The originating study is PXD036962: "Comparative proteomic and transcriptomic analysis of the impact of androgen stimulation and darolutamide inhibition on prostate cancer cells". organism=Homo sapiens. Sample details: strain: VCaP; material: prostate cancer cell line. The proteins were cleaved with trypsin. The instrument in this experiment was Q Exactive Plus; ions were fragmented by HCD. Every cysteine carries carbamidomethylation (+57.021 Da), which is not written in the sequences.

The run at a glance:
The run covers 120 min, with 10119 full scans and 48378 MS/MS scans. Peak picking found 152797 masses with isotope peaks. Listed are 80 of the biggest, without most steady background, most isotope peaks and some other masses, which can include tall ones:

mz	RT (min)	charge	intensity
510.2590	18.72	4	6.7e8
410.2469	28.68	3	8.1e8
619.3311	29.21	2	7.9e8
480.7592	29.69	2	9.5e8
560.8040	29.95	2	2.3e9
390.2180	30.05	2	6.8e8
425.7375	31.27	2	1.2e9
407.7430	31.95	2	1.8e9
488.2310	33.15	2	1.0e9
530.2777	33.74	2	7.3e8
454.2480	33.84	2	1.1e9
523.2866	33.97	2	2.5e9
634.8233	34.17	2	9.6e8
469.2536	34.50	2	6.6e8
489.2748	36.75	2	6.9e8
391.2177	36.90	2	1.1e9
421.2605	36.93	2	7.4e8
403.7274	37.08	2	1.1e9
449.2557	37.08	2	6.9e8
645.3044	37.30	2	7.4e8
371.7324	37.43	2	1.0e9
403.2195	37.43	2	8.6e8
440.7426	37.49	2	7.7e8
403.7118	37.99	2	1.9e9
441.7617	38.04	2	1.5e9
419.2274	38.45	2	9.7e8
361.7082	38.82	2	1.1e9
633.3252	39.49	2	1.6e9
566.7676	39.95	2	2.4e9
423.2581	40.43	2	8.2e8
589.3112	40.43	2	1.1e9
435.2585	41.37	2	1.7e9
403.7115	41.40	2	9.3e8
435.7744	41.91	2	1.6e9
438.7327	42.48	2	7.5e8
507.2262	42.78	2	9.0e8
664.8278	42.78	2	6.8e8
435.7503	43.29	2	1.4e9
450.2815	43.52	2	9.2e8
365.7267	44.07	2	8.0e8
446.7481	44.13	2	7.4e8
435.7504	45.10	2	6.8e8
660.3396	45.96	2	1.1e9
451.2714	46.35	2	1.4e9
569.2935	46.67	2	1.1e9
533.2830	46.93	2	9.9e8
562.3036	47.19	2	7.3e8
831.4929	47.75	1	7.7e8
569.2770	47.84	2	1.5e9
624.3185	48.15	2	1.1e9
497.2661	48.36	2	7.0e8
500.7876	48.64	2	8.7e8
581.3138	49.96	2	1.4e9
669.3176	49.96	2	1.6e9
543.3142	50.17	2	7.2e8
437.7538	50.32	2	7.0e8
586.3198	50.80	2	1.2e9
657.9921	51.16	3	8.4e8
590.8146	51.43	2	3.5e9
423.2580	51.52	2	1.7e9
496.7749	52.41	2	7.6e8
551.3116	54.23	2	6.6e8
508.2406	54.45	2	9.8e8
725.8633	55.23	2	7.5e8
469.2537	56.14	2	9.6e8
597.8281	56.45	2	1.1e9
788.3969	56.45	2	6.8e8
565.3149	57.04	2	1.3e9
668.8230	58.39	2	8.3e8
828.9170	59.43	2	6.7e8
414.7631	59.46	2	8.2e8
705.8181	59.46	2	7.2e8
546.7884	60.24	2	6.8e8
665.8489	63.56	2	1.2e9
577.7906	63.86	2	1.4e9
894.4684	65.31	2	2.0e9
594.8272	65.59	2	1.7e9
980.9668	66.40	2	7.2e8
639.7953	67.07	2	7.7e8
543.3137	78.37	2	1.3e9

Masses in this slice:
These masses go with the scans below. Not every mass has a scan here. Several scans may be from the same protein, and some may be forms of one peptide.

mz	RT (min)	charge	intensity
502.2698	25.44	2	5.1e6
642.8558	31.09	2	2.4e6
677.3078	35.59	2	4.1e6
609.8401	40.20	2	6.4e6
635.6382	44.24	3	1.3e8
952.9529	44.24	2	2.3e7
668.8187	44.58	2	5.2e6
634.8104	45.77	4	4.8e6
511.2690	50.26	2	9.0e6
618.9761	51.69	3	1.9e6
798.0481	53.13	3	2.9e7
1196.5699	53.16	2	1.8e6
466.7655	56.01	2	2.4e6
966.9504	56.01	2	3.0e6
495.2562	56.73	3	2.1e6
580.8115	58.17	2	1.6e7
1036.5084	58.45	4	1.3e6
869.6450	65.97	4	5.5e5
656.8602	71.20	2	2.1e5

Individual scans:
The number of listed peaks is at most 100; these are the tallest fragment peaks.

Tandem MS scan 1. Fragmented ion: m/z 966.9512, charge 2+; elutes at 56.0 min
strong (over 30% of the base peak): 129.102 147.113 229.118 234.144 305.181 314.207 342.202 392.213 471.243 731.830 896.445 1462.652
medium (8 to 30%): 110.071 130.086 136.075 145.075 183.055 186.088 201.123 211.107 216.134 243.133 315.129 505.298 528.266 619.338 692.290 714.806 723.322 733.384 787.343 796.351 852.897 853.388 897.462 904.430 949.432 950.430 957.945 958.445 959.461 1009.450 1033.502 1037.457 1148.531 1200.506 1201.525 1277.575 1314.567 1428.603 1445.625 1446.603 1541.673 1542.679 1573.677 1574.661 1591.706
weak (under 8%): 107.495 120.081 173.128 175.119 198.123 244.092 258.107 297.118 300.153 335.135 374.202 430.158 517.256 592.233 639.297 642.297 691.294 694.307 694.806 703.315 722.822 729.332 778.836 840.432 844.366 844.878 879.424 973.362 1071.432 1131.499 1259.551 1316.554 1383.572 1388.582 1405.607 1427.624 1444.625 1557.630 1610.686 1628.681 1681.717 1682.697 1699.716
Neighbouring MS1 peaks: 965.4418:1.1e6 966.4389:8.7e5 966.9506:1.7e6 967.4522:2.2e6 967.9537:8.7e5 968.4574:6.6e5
Fragment matches: 147.11 (y(1) +K); 234.14 (y(2) +S); 305.18 (y(3) +A); 392.21 (y(4) +S); 505.30 (y(5) +L); 619.34 (y(6) +N); 733.38 (y(7) +N); 896.45 (y(8) +Y); 1033.50 (y(9) +H); 517.26 (y(9)²⁺); 1148.53 (y(10) +D); 1277.58 (y(11) +E); 639.30 (y(11)²⁺); 703.32 (y(12)²⁺ +Q); 1462.65 (y(13) +G); 731.83 (y(13)²⁺); 1591.71 (y(14) +E); 796.35 (y(14)²⁺); 852.90 (y(15)²⁺ +L); 229.12 (b(2) +(fo)-SL); 342.20 (b(3) +L); 471.24 (b(4) +E); 528.27 (b(5) +G); 1037.46 (b(9)); 1200.51 (b(10) +Y); 1314.57 (b(11) +N); 1428.60 (b(12) +N); 714.81 (b(12)²⁺); 1541.67 (b(13) +L); 129.10 (y(1)-H2O); 130.09 (y(1)-NH3); 216.13 (y(2)-H2O); 374.20 (y(4)-H2O); 879.42 (y(8)-NH3); 1131.50 (y(10)-NH3); 1259.55 (y(11)-H2O); 694.31 (y(12)-H2O²⁺); 694.81 (y(12)-NH3²⁺); 1445.63 (y(13)-NH3); 722.82 (y(13)-H2O²⁺); 723.32 (y(13)-NH3²⁺); 1573.68 (y(14)-H2O); 1574.66 (y(14)-NH3); 787.34 (y(14)-H2O²⁺); 211.11 (b(2)-H2O); 201.12 (a(2)); 314.21 (a(3)); 1009.45 (a(9)); 957.95 (parent-H2O²⁺); 958.45 (parent-NH3²⁺); 186.09 (internal-GQ); 243.13 (internal-LE); 258.11 (internal-QE); 297.12 (internal-EGQ-H2O); 300.15 (internal-LEG); 315.13 (internal-EGQ); 430.16 (internal-GQED); 110.07 (immonium H); 136.08 (immonium Y); 1542.68 (b(13) isotope)
Match: (fo)-SLLEGQEDHYNNLSASK
Match confidence: 85%
Not ruled out: other, probability 15%

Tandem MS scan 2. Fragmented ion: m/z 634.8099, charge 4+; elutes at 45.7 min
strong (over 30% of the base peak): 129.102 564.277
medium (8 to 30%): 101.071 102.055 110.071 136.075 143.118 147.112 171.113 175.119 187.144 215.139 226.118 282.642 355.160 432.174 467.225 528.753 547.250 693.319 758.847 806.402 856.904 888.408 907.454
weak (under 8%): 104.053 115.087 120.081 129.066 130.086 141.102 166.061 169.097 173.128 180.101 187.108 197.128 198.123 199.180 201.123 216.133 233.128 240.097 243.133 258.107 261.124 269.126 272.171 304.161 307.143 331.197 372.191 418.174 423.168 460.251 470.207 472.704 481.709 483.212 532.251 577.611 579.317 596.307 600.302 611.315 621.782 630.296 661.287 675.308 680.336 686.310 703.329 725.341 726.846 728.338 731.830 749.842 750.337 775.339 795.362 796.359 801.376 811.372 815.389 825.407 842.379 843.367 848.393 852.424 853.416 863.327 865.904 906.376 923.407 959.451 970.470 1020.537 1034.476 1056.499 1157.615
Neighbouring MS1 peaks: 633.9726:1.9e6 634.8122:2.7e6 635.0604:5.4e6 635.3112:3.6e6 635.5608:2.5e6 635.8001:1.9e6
Fragment matches: 175.12 (y(1) +R); 304.16 (y(2) +E); 467.23 (y(3) +Y); 564.28 (y(4) +P); 282.64 (y(4)²⁺); 693.32 (y(5) +E); 806.40 (y(6) +L); 907.45 (y(7) +T); 1020.54 (y(8) +L); 532.25 (b(4)); 775.34 (b(6) +EN); 906.38 (b(7) +M); 1034.48 (b(8) +K); 630.30 (b(10)²⁺ +PQ); 758.85 (b(12)²⁺ +EQ); 815.39 (b(13)²⁺ +L); 865.90 (b(14)²⁺ +T); 577.61 (b(14)³⁺); 547.25 (y(4)-NH3); 675.31 (y(5)-H2O); 842.38 (b(7)-CH4SO); 970.47 (b(8)-CH4SO); 621.78 (b(10)-NH3²⁺); 686.31 (b(11)-NH3²⁺); 749.84 (b(12)-H2O²⁺); 750.34 (b(12)-NH3²⁺); 856.90 (b(14)-H2O²⁺); 187.14 (internal-LT-CO); 197.13 (internal-LT-H2O); 198.12 (internal-PQ-CO); 215.14 (internal-LT); 226.12 (internal-PQ); 233.13 (internal-PY-CO); 240.10 (internal-QE-H2O); 243.13 (internal-LE); 258.11 (internal-QE); 261.12 (internal-PY); 355.16 (internal-PQE); 596.31 (internal-PQEQL); 101.07 (immonium Q); 102.06 (immonium E); 104.05 (immonium M); 136.08 (immonium Y)
Match: KM(ox)QQENMKPQEQLTLEPYER
Match confidence: 99%
Not ruled out: none found
Probable second peptide in the scan: DVPAYSQDTFK, charge 2, m/z 635.80; its peaks: 147.11 (y(1)); 725.34 (y(6)); 888.41 (y(7)); 959.45 (y(8)); 1056.50 (y(9))

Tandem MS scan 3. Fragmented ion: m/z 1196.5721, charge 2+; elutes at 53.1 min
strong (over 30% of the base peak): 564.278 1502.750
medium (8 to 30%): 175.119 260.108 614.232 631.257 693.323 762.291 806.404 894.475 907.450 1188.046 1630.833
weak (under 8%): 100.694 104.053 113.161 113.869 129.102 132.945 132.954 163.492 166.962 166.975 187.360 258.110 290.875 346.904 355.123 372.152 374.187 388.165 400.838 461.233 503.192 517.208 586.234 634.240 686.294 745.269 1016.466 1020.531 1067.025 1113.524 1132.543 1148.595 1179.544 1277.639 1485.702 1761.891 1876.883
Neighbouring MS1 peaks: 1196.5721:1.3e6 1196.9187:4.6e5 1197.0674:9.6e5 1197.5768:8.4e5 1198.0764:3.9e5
Against scan 2, the neutral mass is about 144.08 Da lighter. Recurring here: that scan's y(1), y(4), y(5), y(6), y(7) and y(8). Moved by the same mass: scan 2's b(4) to 388.17 (b(3) here), b(6) to 631.26 (b(5) here), b(7) to 762.29 (b(6) here).
Fragment matches: 175.12 (y(1) +R); 564.28 (y(4) +PYE); 693.32 (y(5) +E); 806.40 (y(6) +L); 907.45 (y(7) +T); 1020.53 (y(8) +L); 1148.60 (y(9) +Q); 1277.64 (y(10) +E); 1502.75 (y(12) +PQ); 1630.83 (y(13) +K); 1761.89 (y(14) +M); 1067.03 (y(17)²⁺ +QEN); 260.11 (b(2) +MQ); 388.17 (b(3) +Q); 517.21 (b(4) +E); 631.26 (b(5) +N); 762.29 (b(6) +M); 1485.70 (b(12)); 614.23 (b(5)-NH3); 745.27 (b(6)-NH3); 1188.05 (parent-NH3²⁺); 258.11 (internal-QE); 372.15 (internal-QEN); 374.19 (internal-NMK); 503.19 (internal-QENM); 104.05 (immonium M)
Match: MQQENMKPQEQLTLEPYER
Match confidence: 99%
Not ruled out: none found

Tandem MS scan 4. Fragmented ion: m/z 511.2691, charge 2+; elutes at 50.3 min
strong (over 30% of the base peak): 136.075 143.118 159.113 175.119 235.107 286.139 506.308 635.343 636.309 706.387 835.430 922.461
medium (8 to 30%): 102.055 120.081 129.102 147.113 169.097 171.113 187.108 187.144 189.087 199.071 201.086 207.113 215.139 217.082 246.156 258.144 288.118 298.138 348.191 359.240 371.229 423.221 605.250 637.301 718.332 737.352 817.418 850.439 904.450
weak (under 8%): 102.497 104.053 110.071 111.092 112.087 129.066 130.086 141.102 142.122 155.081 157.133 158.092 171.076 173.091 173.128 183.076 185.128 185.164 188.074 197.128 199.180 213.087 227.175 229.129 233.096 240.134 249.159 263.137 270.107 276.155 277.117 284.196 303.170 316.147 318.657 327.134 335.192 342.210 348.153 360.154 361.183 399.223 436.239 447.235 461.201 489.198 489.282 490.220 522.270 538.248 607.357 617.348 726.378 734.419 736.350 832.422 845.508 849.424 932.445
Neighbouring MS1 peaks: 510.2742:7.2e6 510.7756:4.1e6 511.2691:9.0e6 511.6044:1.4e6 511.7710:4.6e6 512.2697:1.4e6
Fragment matches: 175.12 (y(1) +R); 246.16 (y(2) +A); 359.24 (y(3) +L); 506.31 (y(4) +F); 706.39 (y(6) +AE); 835.43 (y(7) +E); 922.46 (y(8) +S); 187.11 (b(2) +VS); 316.15 (b(3) +E); 158.09 (y(1)-NH3); 229.13 (y(2)-NH3); 342.21 (y(3)-NH3); 489.28 (y(4)-NH3); 817.42 (y(7)-H2O); 904.45 (y(8)-H2O); 169.10 (b(2)-H2O); 298.14 (b(3)-H2O); 159.11 (a(2)); 157.13 (internal-LA-CO); 173.09 (internal-EA-CO); 183.08 (internal-EA-H2O); 185.13 (internal-LA); 189.09 (internal-SE-CO); 199.07 (internal-SE-H2O); 201.09 (internal-EA); 217.08 (internal-SE); 270.11 (internal-SEA-H2O); 277.12 (internal-EF); 288.12 (internal-SEA); 348.15 (internal-AEF); 102.06 (immonium E); 112.09 (immonium R-NH3); 120.08 (immonium F)
Match: VSEAEFLAR
Match confidence: 99%
Not ruled out: none found
Probable second peptide in the scan: AVITPDFEK, charge 2, m/z 510.27; its peaks: 147.11 (y(1)); 171.11 (b(2)); 276.16 (y(2)); 284.20 (b(3)); 423.22 (y(3)); 538.25 (y(4)); 736.35 (y(6))

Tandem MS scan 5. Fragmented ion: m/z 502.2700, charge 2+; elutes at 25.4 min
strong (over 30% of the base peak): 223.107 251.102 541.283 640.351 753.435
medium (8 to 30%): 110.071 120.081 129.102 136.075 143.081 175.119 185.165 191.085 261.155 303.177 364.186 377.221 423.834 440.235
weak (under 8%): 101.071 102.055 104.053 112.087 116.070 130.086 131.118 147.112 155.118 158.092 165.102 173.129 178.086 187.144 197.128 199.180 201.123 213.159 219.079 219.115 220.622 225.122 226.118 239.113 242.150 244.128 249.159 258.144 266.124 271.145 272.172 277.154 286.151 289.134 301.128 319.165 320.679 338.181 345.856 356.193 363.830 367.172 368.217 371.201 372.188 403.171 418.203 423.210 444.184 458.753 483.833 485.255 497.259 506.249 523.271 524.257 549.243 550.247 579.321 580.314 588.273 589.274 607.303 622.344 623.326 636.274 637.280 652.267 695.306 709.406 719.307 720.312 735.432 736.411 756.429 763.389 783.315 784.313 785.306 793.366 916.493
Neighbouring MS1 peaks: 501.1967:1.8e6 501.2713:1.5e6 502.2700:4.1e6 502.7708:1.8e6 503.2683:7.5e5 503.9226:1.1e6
Fragment matches: 175.12 (y(1) +R); 303.18 (y(2) +Q); 440.24 (y(3) +H); 541.28 (y(4) +T); 271.15 (y(4)²⁺); 640.35 (y(5) +V); 320.68 (y(5)²⁺); 753.44 (y(6) +L); 377.22 (y(6)²⁺); 916.49 (y(7) +Y); 458.75 (y(7)²⁺); 251.10 (b(2) +SY); 364.19 (b(3) +L); 158.09 (y(1)-NH3); 286.15 (y(2)-NH3); 423.21 (y(3)-NH3); 523.27 (y(4)-H2O); 524.26 (y(4)-NH3); 622.34 (y(5)-H2O); 623.33 (y(5)-NH3); 736.41 (y(6)-NH3); 368.22 (y(6)-H2O²⁺); 223.11 (a(2)); 173.13 (internal-VT-CO); 185.17 (internal-LV-CO); 201.12 (internal-VT); 213.16 (internal-LV); 239.11 (internal-TH); 249.16 (internal-YL-CO); 266.12 (internal-HQ); 277.15 (internal-YL); 338.18 (internal-VTH); 367.17 (internal-THQ); 101.07 (immonium Q); 110.07 (immonium H); 112.09 (immonium R-NH3); 136.08 (immonium Y)
Match: SYLVTHQR
Match confidence: 99%
Not ruled out: none found

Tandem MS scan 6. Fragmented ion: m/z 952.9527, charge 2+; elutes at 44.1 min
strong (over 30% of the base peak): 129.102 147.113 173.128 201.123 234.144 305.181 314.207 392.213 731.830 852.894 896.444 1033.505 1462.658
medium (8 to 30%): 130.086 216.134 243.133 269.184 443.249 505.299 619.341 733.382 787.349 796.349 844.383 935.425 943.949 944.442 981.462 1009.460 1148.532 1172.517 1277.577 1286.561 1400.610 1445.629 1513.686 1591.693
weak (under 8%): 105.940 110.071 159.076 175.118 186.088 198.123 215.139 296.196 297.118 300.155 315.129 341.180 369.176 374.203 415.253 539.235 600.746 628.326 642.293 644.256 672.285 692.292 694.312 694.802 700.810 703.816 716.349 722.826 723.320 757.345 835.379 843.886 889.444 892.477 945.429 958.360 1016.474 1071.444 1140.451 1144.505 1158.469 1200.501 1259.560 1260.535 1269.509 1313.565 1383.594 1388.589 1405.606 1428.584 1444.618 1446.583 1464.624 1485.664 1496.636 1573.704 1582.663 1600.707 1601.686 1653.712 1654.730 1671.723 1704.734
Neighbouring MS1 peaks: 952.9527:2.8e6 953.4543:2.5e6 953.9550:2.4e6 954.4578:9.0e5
Against scan 1, the neutral mass is about 28.00 Da lighter. Recurring here: that scan's y(9), y(10), y(11), y(13), y(13)²⁺, y(14), y(14)²⁺ and y(15)²⁺. Shifted by that mass: scan 1's b(2) to 201.12, b(3) to 314.21, b(4) to 443.25, b(9) to 1009.46, b(10) to 1172.52.
Fragment matches: 147.11 (y(1) +K); 234.14 (y(2) +S); 305.18 (y(3) +A); 392.21 (y(4) +S); 505.30 (y(5) +L); 619.34 (y(6) +N); 733.38 (y(7) +N); 896.44 (y(8) +Y); 1033.51 (y(9) +H); 1148.53 (y(10) +D); 1277.58 (y(11) +E); 1462.66 (y(13) +GQ); 731.83 (y(13)²⁺); 1591.69 (y(14) +E); 796.35 (y(14)²⁺); 852.89 (y(15)²⁺ +L); 201.12 (b(2) +SL); 314.21 (b(3) +L); 443.25 (b(4) +E); 628.33 (b(6) +GQ); 1009.46 (b(9) +EDH); 1172.52 (b(10) +Y); 1286.56 (b(11) +N); 1400.61 (b(12) +N); 700.81 (b(12)²⁺); 1513.69 (b(13) +L); 757.35 (b(13)²⁺); 1600.71 (b(14) +S); 129.10 (y(1)-H2O); 130.09 (y(1)-NH3); 216.13 (y(2)-H2O); 374.20 (y(4)-H2O); 716.35 (y(7)-NH3); 1016.47 (y(9)-NH3); 1259.56 (y(11)-H2O); 1260.54 (y(11)-NH3); 694.31 (y(12)-H2O²⁺); 694.80 (y(12)-NH3²⁺); 1445.63 (y(13)-NH3); 722.83 (y(13)-H2O²⁺); 723.32 (y(13)-NH3²⁺); 787.35 (y(14)-H2O²⁺); 843.89 (y(15)-H2O²⁺); 844.38 (y(15)-NH3²⁺); 296.20 (b(3)-H2O); 692.29 (b(12)-NH3²⁺); 1654.73 (b(15)-NH3); 173.13 (a(2)); 415.25 (a(4)); 981.46 (a(9)); 943.95 (parent-H2O²⁺); 944.44 (parent-NH3²⁺); 159.08 (internal-SA); 186.09 (internal-GQ); 215.14 (internal-LE-CO); 243.13 (internal-LE); 297.12 (internal-EGQ-H2O); 300.16 (internal-LEG); 315.13 (internal-EGQ); 110.07 (immonium H)
Match: SLLEGQEDHYNNLSASK
Match confidence: 99%
Not ruled out: none found

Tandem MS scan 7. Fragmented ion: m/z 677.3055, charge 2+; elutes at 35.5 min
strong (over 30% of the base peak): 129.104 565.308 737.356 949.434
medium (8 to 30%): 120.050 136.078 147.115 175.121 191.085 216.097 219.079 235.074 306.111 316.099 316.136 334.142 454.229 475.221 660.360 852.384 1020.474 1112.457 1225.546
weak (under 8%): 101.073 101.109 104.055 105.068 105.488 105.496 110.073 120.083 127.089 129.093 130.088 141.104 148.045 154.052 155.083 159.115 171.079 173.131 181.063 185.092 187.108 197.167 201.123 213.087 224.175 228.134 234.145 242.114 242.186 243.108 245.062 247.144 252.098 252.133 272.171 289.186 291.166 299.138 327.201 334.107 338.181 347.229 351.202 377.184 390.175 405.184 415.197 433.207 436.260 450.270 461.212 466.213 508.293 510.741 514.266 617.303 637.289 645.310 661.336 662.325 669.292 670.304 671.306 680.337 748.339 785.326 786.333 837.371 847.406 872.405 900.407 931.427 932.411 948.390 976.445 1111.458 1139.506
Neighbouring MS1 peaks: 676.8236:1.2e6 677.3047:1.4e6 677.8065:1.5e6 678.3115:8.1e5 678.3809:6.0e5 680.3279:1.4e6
Fragment matches: 175.12 (y(1) +R); 338.18 (y(2) +Y); 508.29 (y(4) +GL); 565.31 (y(5) +G); 680.34 (y(6) +N(deam)); 737.36 (y(7) +G); 852.38 (y(8) +D); 949.43 (y(9) +P); 475.22 (y(9)²⁺); 1020.47 (y(10) +A); 510.74 (y(10)²⁺); 187.11 (b(2) +VS); 334.14 (b(3) +M(ox)); 405.18 (b(4) +A); 931.43 (y(9)-H2O); 932.41 (y(9)-NH3); 466.21 (y(9)-H2O²⁺); 316.14 (b(3)-H2O); 159.12 (a(2)); 377.18 (a(4)); 645.31 (parent-CH4SO²⁺); 185.09 (internal-PD-CO); 191.09 (internal-M(ox)A-CO); 213.09 (internal-PD); 219.08 (internal-M(ox)A); 228.13 (internal-GGL); 235.07 (internal-SM(ox)); 306.11 (internal-SM(ox)A); 104.06 (immonium M); 136.08 (immonium Y)
Match: VSM(ox)APDGN(deam)GGLYR
Match confidence: 99%
Not ruled out: none found

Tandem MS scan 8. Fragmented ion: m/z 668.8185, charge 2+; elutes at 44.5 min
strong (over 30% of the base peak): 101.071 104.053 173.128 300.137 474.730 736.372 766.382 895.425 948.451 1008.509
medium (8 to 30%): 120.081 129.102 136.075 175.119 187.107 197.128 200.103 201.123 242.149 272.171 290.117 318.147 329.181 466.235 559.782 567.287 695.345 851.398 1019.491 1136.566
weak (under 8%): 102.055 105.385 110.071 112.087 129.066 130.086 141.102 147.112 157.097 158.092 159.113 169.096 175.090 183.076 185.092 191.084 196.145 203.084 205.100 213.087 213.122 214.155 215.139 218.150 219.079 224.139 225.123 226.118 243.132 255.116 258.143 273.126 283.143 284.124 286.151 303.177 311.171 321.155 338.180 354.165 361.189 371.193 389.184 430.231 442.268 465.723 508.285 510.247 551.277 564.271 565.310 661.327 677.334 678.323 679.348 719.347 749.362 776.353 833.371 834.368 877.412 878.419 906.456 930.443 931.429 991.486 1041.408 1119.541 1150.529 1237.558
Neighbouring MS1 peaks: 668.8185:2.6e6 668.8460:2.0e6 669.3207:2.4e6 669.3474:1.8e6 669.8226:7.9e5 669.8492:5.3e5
Relative to scan 7, this peptide measures about 16.97 Da lighter. Recurring here: that scan's b(2), y(1), y(2), y(4) and y(5).
Fragment matches: 175.12 (y(1) +R); 338.18 (y(2) +Y); 508.29 (y(4) +GL); 565.31 (y(5) +G); 679.35 (y(6) +N); 736.37 (y(7) +G); 851.40 (y(8) +D); 948.45 (y(9) +P); 474.73 (y(9)²⁺); 1019.49 (y(10) +A); 510.25 (y(10)²⁺); 1150.53 (y(11) +M); 1237.56 (y(12) +S); 187.11 (b(2) +VS); 318.15 (b(3) +M); 389.18 (b(4) +A); 158.09 (y(1)-NH3); 321.16 (y(2)-NH3); 719.35 (y(7)-NH3); 834.37 (y(8)-NH3); 930.44 (y(9)-H2O); 931.43 (y(9)-NH3); 465.72 (y(9)-H2O²⁺); 169.10 (b(2)-H2O); 300.14 (b(3)-H2O); 159.11 (a(2)); 361.19 (a(4)); 175.09 (internal-MA-CO); 185.09 (internal-PD-CO); 191.08 (internal-SM-CO); 203.08 (internal-MA); 213.09 (internal-PD); 219.08 (internal-SM); 284.12 (internal-APD); 290.12 (internal-SMA); 104.05 (immonium M); 112.09 (immonium R-NH3); 136.08 (immonium Y)
Match: VSMAPDGNGGLYR
Match confidence: 99%
Not ruled out: none found
Probable second peptide in the scan: SLQLEAQTYQR, charge 2, m/z 668.85; its peaks: 201.12 (b(2)); 303.18 (y(2)); 329.18 (b(3)); 442.27 (b(4)); 567.29 (y(4)); 695.35 (y(5)); 766.38 (y(6)); 895.43 (y(7)); 1008.51 (y(8)); 1136.57 (y(9))

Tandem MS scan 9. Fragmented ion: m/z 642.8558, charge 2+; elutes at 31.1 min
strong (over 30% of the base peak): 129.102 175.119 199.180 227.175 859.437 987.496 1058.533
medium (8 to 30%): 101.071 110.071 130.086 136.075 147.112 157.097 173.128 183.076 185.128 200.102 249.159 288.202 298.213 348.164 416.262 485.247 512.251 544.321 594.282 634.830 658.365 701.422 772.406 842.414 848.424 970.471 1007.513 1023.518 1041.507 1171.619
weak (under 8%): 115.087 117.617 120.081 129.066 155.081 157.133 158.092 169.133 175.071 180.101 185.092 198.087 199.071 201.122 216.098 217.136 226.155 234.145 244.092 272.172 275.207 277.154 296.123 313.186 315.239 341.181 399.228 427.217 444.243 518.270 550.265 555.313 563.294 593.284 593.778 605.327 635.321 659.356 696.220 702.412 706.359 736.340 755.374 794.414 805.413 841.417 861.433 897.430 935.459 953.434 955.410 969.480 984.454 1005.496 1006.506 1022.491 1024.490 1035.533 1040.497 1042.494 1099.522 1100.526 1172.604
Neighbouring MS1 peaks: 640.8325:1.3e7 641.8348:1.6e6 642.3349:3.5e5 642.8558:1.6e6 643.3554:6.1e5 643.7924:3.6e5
Fragment matches: 175.12 (y(1) +R); 288.20 (y(2) +L); 416.26 (y(3) +Q); 544.32 (y(4) +Q); 658.37 (y(5) +N); 772.41 (y(6) +N); 859.44 (y(7) +S); 987.50 (y(8) +Q); 1058.53 (y(9) +A); 1171.62 (y(10) +L); 227.18 (b(2) +IL); 298.21 (b(3) +A); 158.09 (y(1)-NH3); 755.37 (y(6)-NH3); 842.41 (y(7)-NH3); 969.48 (y(8)-H2O); 970.47 (y(8)-NH3); 485.25 (y(8)-H2O²⁺); 1041.51 (y(9)-NH3); 199.18 (a(2)); 157.13 (internal-LA-CO); 185.13 (internal-LA); 198.09 (internal-QS-H2O); 200.10 (internal-AQ); 216.10 (internal-QS); 313.19 (internal-LAQ); 101.07 (immonium Q)
Match: ILAQSNNQQLR
Match confidence: 99%
Not ruled out: none found

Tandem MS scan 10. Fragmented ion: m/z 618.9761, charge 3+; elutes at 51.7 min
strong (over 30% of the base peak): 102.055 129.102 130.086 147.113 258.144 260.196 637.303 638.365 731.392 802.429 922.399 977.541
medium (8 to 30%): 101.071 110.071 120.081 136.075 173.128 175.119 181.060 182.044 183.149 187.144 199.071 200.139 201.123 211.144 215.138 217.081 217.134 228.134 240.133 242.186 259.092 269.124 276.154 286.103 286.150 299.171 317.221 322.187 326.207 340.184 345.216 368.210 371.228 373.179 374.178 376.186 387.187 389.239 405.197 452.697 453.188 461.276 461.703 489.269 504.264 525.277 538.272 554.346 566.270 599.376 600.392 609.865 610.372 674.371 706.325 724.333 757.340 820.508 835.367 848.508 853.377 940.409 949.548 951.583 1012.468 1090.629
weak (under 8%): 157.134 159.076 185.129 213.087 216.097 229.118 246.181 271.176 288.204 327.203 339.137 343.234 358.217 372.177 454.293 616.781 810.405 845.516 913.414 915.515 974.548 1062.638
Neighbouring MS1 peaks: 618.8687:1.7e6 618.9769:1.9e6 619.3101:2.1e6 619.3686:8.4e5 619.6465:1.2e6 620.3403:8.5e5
Fragment matches: 147.11 (y(1) +K); 276.15 (y(2) +E); 405.20 (y(3) +E); 504.26 (y(4) +V); 674.37 (y(6) +GL); 731.39 (y(7) +G); 802.43 (y(8) +A); 915.52 (y(9) +L); 339.14 (b(3) +SNH); 453.19 (b(5) +GG); 566.27 (b(6) +I); 637.30 (b(7) +A); 724.33 (b(8) +S); 853.38 (b(9) +E); 940.41 (b(10) +S); 129.10 (y(1)-H2O); 130.09 (y(1)-NH3); 258.14 (y(2)-H2O); 387.19 (y(3)-H2O); 706.33 (b(8)-H2O); 835.37 (b(9)-H2O); 922.40 (b(10)-H2O); 461.70 (b(10)-H2O²⁺); 538.27 (a(6)); 228.13 (internal-GGI); 299.17 (internal-GGIA); 327.20 (internal-GGLV); 102.06 (immonium E); 110.07 (immonium H)
Match: SNHGGIASESLAGGLVEEK
Match confidence: 99%
Not ruled out: none found

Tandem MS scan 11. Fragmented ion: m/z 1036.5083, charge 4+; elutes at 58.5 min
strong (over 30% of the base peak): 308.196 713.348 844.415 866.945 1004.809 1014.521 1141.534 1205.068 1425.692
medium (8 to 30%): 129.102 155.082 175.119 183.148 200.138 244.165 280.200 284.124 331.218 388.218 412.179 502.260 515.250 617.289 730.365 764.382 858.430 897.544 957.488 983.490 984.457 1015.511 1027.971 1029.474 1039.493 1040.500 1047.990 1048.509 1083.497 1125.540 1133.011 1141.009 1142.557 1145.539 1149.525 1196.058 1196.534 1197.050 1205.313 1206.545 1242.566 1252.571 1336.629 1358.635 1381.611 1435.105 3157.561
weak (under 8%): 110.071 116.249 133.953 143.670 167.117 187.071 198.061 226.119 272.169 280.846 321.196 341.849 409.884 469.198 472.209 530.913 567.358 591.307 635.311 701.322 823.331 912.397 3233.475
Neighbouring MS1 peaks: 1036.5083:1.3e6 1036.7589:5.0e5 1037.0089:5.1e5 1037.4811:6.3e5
Fragment matches: 244.17 (y(2) +PK); 388.22 (y(4) +SG); 502.26 (y(5) +N); 617.29 (y(6) +D); 730.37 (y(7) +L); 844.42 (y(8) +N); 957.49 (y(9) +I); 1014.52 (y(10) +G); 1142.56 (y(11) +Q); 1425.69 (y(14) +PGE); 713.35 (y(14)²⁺); 866.95 (y(17)²⁺ +PPL); 701.32 (b(6)); 515.25 (b(9)²⁺ +LNT); 983.49 (b(18)²⁺); 1047.99 (b(19)²⁺ +E); 1205.07 (b(22)²⁺ +ADQ); 129.10 (y(1)-H2O); 1125.54 (y(11)-NH3); 858.43 (y(17)-NH3²⁺); 226.12 (b(2)-NH3); 1039.49 (b(19)-NH3²⁺); 1196.06 (b(22)-H2O²⁺); 1196.53 (b(22)-NH3²⁺); 155.08 (internal-PG); 187.07 (internal-AD); 284.12 (internal-PGE); 308.20 (internal-PPL); 412.18 (internal-ADQP)
Match: KNSQQDLNTPDTRPAGLEEADQPPLPGEQGINLDNSGPK with an M+2 precursor
Match confidence: 85%
Not ruled out: other, probability 15%

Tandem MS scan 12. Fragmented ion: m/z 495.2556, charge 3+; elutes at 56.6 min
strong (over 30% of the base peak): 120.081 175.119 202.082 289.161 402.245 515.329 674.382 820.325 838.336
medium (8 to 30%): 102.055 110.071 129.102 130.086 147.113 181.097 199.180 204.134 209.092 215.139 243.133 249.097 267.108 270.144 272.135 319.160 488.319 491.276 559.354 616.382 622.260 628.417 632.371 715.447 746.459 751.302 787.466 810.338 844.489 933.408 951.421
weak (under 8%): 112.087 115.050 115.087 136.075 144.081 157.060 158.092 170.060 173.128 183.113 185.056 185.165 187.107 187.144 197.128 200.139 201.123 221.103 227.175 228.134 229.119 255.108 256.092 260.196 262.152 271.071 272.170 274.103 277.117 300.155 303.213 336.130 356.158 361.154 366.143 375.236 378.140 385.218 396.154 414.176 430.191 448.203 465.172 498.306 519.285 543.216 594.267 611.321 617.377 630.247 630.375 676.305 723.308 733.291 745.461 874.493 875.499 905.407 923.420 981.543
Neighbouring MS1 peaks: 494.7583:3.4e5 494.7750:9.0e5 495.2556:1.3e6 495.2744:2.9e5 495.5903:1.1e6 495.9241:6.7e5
Fragment matches: 175.12 (y(1) +R); 289.16 (y(2) +N); 402.25 (y(3) +L); 515.33 (y(4) +L); 628.42 (y(5) +L); 715.45 (y(6) +S); 844.49 (y(7) +E); 981.54 (y(8) +H); 491.28 (y(8)²⁺); 158.09 (y(1)-NH3); 272.14 (y(2)-NH3); 385.22 (y(3)-NH3); 498.31 (y(4)-NH3); 209.09 (b(2)-H2O); 356.16 (b(3)-H2O); 622.26 (b(5)-H2O); 751.30 (b(6)-H2O); 838.34 (b(7)-H2O); 951.42 (b(8)-H2O); 102.06 (a(1)); 173.13 (internal-SL-CO); 183.11 (internal-SL-H2O); 199.18 (internal-LL-CO); 200.14 (internal-LN-CO); 201.12 (internal-SL); 227.18 (internal-LL); 228.13 (internal-LN); 249.10 (internal-EH-H2O); 267.11 (internal-EH); 277.12 (internal-FE); 414.18 (internal-FEH); 543.22 (internal-FEHE); 110.07 (immonium H); 112.09 (immonium R-NH3); 120.08 (immonium F)
Match: EPFEHESLLLNR
Match confidence: 99%
Not ruled out: none found

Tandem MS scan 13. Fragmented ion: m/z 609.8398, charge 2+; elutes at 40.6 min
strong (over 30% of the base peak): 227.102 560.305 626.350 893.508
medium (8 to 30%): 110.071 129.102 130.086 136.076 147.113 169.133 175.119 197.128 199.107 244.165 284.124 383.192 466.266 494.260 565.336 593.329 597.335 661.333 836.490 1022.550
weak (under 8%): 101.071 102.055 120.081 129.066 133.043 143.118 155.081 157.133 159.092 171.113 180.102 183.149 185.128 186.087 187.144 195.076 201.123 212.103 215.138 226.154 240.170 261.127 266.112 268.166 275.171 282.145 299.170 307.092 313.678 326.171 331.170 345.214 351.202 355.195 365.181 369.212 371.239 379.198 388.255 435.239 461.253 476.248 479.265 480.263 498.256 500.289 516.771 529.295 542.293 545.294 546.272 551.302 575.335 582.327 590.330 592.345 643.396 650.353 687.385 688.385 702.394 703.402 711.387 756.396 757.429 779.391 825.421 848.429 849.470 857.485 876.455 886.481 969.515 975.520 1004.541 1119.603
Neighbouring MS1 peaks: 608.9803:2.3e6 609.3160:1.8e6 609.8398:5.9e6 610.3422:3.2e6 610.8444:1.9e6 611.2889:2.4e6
Fragment matches: 147.11 (y(1) +K); 244.17 (y(2) +P); 345.21 (y(3) +T); 529.30 (y(5) +PS); 626.35 (y(6) +P); 313.68 (y(6)²⁺); 836.49 (y(8) +PI); 893.51 (y(9) +G); 1022.55 (y(10) +E); 1119.60 (y(11) +P); 560.31 (y(11)²⁺); 197.13 (b(2) +VP); 326.17 (b(3) +E); 383.19 (b(4) +G); 593.33 (b(6) +PI); 975.52 (b(10)); 129.10 (y(1)-H2O); 130.09 (y(1)-NH3); 226.15 (y(2)-H2O); 1004.54 (y(10)-H2O); 551.30 (y(11)-H2O²⁺); 365.18 (b(4)-H2O); 169.13 (a(2)); 355.20 (a(4)); 565.34 (a(6)); 155.08 (internal-GP); 171.11 (internal-TP-CO); 199.11 (internal-TP); 227.10 (internal-PE); 266.11 (internal-PEG-H2O); 268.17 (internal-GPI); 282.15 (internal-PPS); 284.12 (internal-PEG); 494.26 (internal-PEGPI); 102.06 (immonium E)
Match: VPEGPIPPSTPK
Match confidence: 99%
Not ruled out: none found

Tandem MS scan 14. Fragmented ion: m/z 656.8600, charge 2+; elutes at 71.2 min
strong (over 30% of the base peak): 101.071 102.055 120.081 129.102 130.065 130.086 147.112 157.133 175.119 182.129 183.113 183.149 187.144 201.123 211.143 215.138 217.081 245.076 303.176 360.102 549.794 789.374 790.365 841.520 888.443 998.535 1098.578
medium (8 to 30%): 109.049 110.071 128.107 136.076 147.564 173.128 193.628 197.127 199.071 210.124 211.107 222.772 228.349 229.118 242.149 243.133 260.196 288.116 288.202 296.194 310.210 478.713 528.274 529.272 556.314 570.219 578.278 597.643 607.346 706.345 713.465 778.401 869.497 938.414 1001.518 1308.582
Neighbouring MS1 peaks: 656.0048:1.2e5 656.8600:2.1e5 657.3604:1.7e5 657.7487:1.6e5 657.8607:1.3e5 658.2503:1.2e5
Fragment matches: 175.12 (y(1) +R); 303.18 (y(2) +Q); 789.37 (y(6)); 888.44 (y(7) +V); 1001.52 (y(8) +L); 1098.58 (y(9) +P); 549.79 (y(9)²⁺); 215.14 (b(2) +TL); 197.13 (b(2)-H2O); 187.14 (a(2)); 310.21 (internal-PLV); 101.07 (immonium Q); 102.06 (immonium E)
Match: TLPLVEEIDQR
Match confidence: 99%
Not ruled out: none found

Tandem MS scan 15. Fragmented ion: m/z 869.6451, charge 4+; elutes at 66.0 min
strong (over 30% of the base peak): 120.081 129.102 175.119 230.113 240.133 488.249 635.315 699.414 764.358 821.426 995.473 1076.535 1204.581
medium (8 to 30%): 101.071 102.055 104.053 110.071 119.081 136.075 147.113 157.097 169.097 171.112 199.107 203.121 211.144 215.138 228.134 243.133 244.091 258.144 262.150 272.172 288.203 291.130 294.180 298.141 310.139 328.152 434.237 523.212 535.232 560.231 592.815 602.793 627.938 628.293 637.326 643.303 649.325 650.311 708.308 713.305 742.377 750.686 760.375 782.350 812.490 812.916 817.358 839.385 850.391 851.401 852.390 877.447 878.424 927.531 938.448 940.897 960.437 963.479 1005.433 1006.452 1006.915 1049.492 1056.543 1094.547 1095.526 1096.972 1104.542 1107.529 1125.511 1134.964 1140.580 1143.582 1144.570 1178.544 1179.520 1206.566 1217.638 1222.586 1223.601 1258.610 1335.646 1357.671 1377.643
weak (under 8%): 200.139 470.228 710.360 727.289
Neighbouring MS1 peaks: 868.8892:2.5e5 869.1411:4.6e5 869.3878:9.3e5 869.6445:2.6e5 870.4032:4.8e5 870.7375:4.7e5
Fragment matches: none
Match: no peptide assigned

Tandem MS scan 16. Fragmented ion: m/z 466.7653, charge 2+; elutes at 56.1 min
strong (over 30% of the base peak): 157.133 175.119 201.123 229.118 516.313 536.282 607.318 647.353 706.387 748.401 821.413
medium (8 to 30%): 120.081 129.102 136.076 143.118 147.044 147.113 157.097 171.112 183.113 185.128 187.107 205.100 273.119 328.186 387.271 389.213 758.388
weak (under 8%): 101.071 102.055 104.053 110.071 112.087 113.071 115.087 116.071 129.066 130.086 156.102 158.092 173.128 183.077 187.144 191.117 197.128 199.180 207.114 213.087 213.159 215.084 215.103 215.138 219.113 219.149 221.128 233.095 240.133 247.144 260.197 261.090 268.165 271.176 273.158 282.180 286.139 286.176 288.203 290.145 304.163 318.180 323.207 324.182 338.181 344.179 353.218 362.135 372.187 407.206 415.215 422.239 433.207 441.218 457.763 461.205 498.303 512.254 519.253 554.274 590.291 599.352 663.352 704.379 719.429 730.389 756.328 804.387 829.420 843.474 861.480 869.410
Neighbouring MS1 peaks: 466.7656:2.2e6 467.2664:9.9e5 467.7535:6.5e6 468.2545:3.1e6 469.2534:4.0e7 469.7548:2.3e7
Fragment matches: 175.12 (y(1) +R); 288.20 (y(2) +I); 387.27 (y(3) +V); 516.31 (y(4) +E); 647.35 (y(5) +M); 324.18 (y(5)²⁺); 748.40 (y(6) +T); 861.48 (y(7) +L); 185.13 (b(2) +AL); 286.18 (b(3) +T); 158.09 (y(1)-NH3); 271.18 (y(2)-NH3); 498.30 (y(4)-H2O); 730.39 (y(6)-H2O); 843.47 (y(7)-H2O); 422.24 (y(7)-H2O²⁺); 268.17 (b(3)-H2O); 157.13 (a(2)); 457.76 (parent-H2O²⁺); 362.14 (internal-TME); 461.21 (internal-TMEV); 102.06 (immonium E); 104.05 (immonium M); 112.09 (immonium R-NH3)
Match: ALTMEVIR
Match confidence: 99%
Not ruled out: none found

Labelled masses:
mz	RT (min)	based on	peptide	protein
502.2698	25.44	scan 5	SYLVTHQR	ZNF316
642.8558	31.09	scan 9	ILAQSNNQQLR	NCOA6
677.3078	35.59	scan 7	VSM(ox)APDGN(deam)GGLYR	UAP1
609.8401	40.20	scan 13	VPEGPIPPSTPK	GLB1
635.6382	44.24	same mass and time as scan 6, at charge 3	SLLEGQEDHYNNLSASK	KRT19 (or a close relative)
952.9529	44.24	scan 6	SLLEGQEDHYNNLSASK	KRT19 (or a close relative)
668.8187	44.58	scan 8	VSMAPDGNGGLYR	UAP1
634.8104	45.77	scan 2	KM(ox)QQENMKPQEQLTLEPYER	FBL
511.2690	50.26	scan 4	VSEAEFLAR	MTERF4
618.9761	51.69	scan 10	SNHGGIASESLAGGLVEEK	NCOA6
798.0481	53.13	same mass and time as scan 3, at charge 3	MQQENMKPQEQLTLEPYER	FBL
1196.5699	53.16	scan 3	MQQENMKPQEQLTLEPYER	FBL
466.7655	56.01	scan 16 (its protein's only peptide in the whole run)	ALTMEVIR	NFKBIA (rests on one peptide)
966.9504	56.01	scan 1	(fo)-SLLEGQEDHYNNLSASK	KRT19 (or a close relative)
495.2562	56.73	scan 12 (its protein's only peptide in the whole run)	EPFEHESLLLNR	RAD54L2 (rests on one peptide)
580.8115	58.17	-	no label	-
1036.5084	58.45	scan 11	KNSQQDLNTPDTRPAGLEEADQPPLPGEQGINLDNSGPK with an M+2 precursor	NCOA6
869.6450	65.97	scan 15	no label	-
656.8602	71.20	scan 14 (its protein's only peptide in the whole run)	TLPLVEEIDQR	FICD (rests on one peptide)

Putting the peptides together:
- Scans 2 and 3: 2 peptides of rRNA 2'-O-methyltransferase fibrillarin (FBL, P22087). These scans cover residues 285-304 of its 321 residues.
- Scans 9, 10 and 11: 3 peptides of Nuclear receptor coactivator 6 (NCOA6, Q14686). These scans cover residues 110-120, 924-962 and 1935-1953 of its 2063 residues.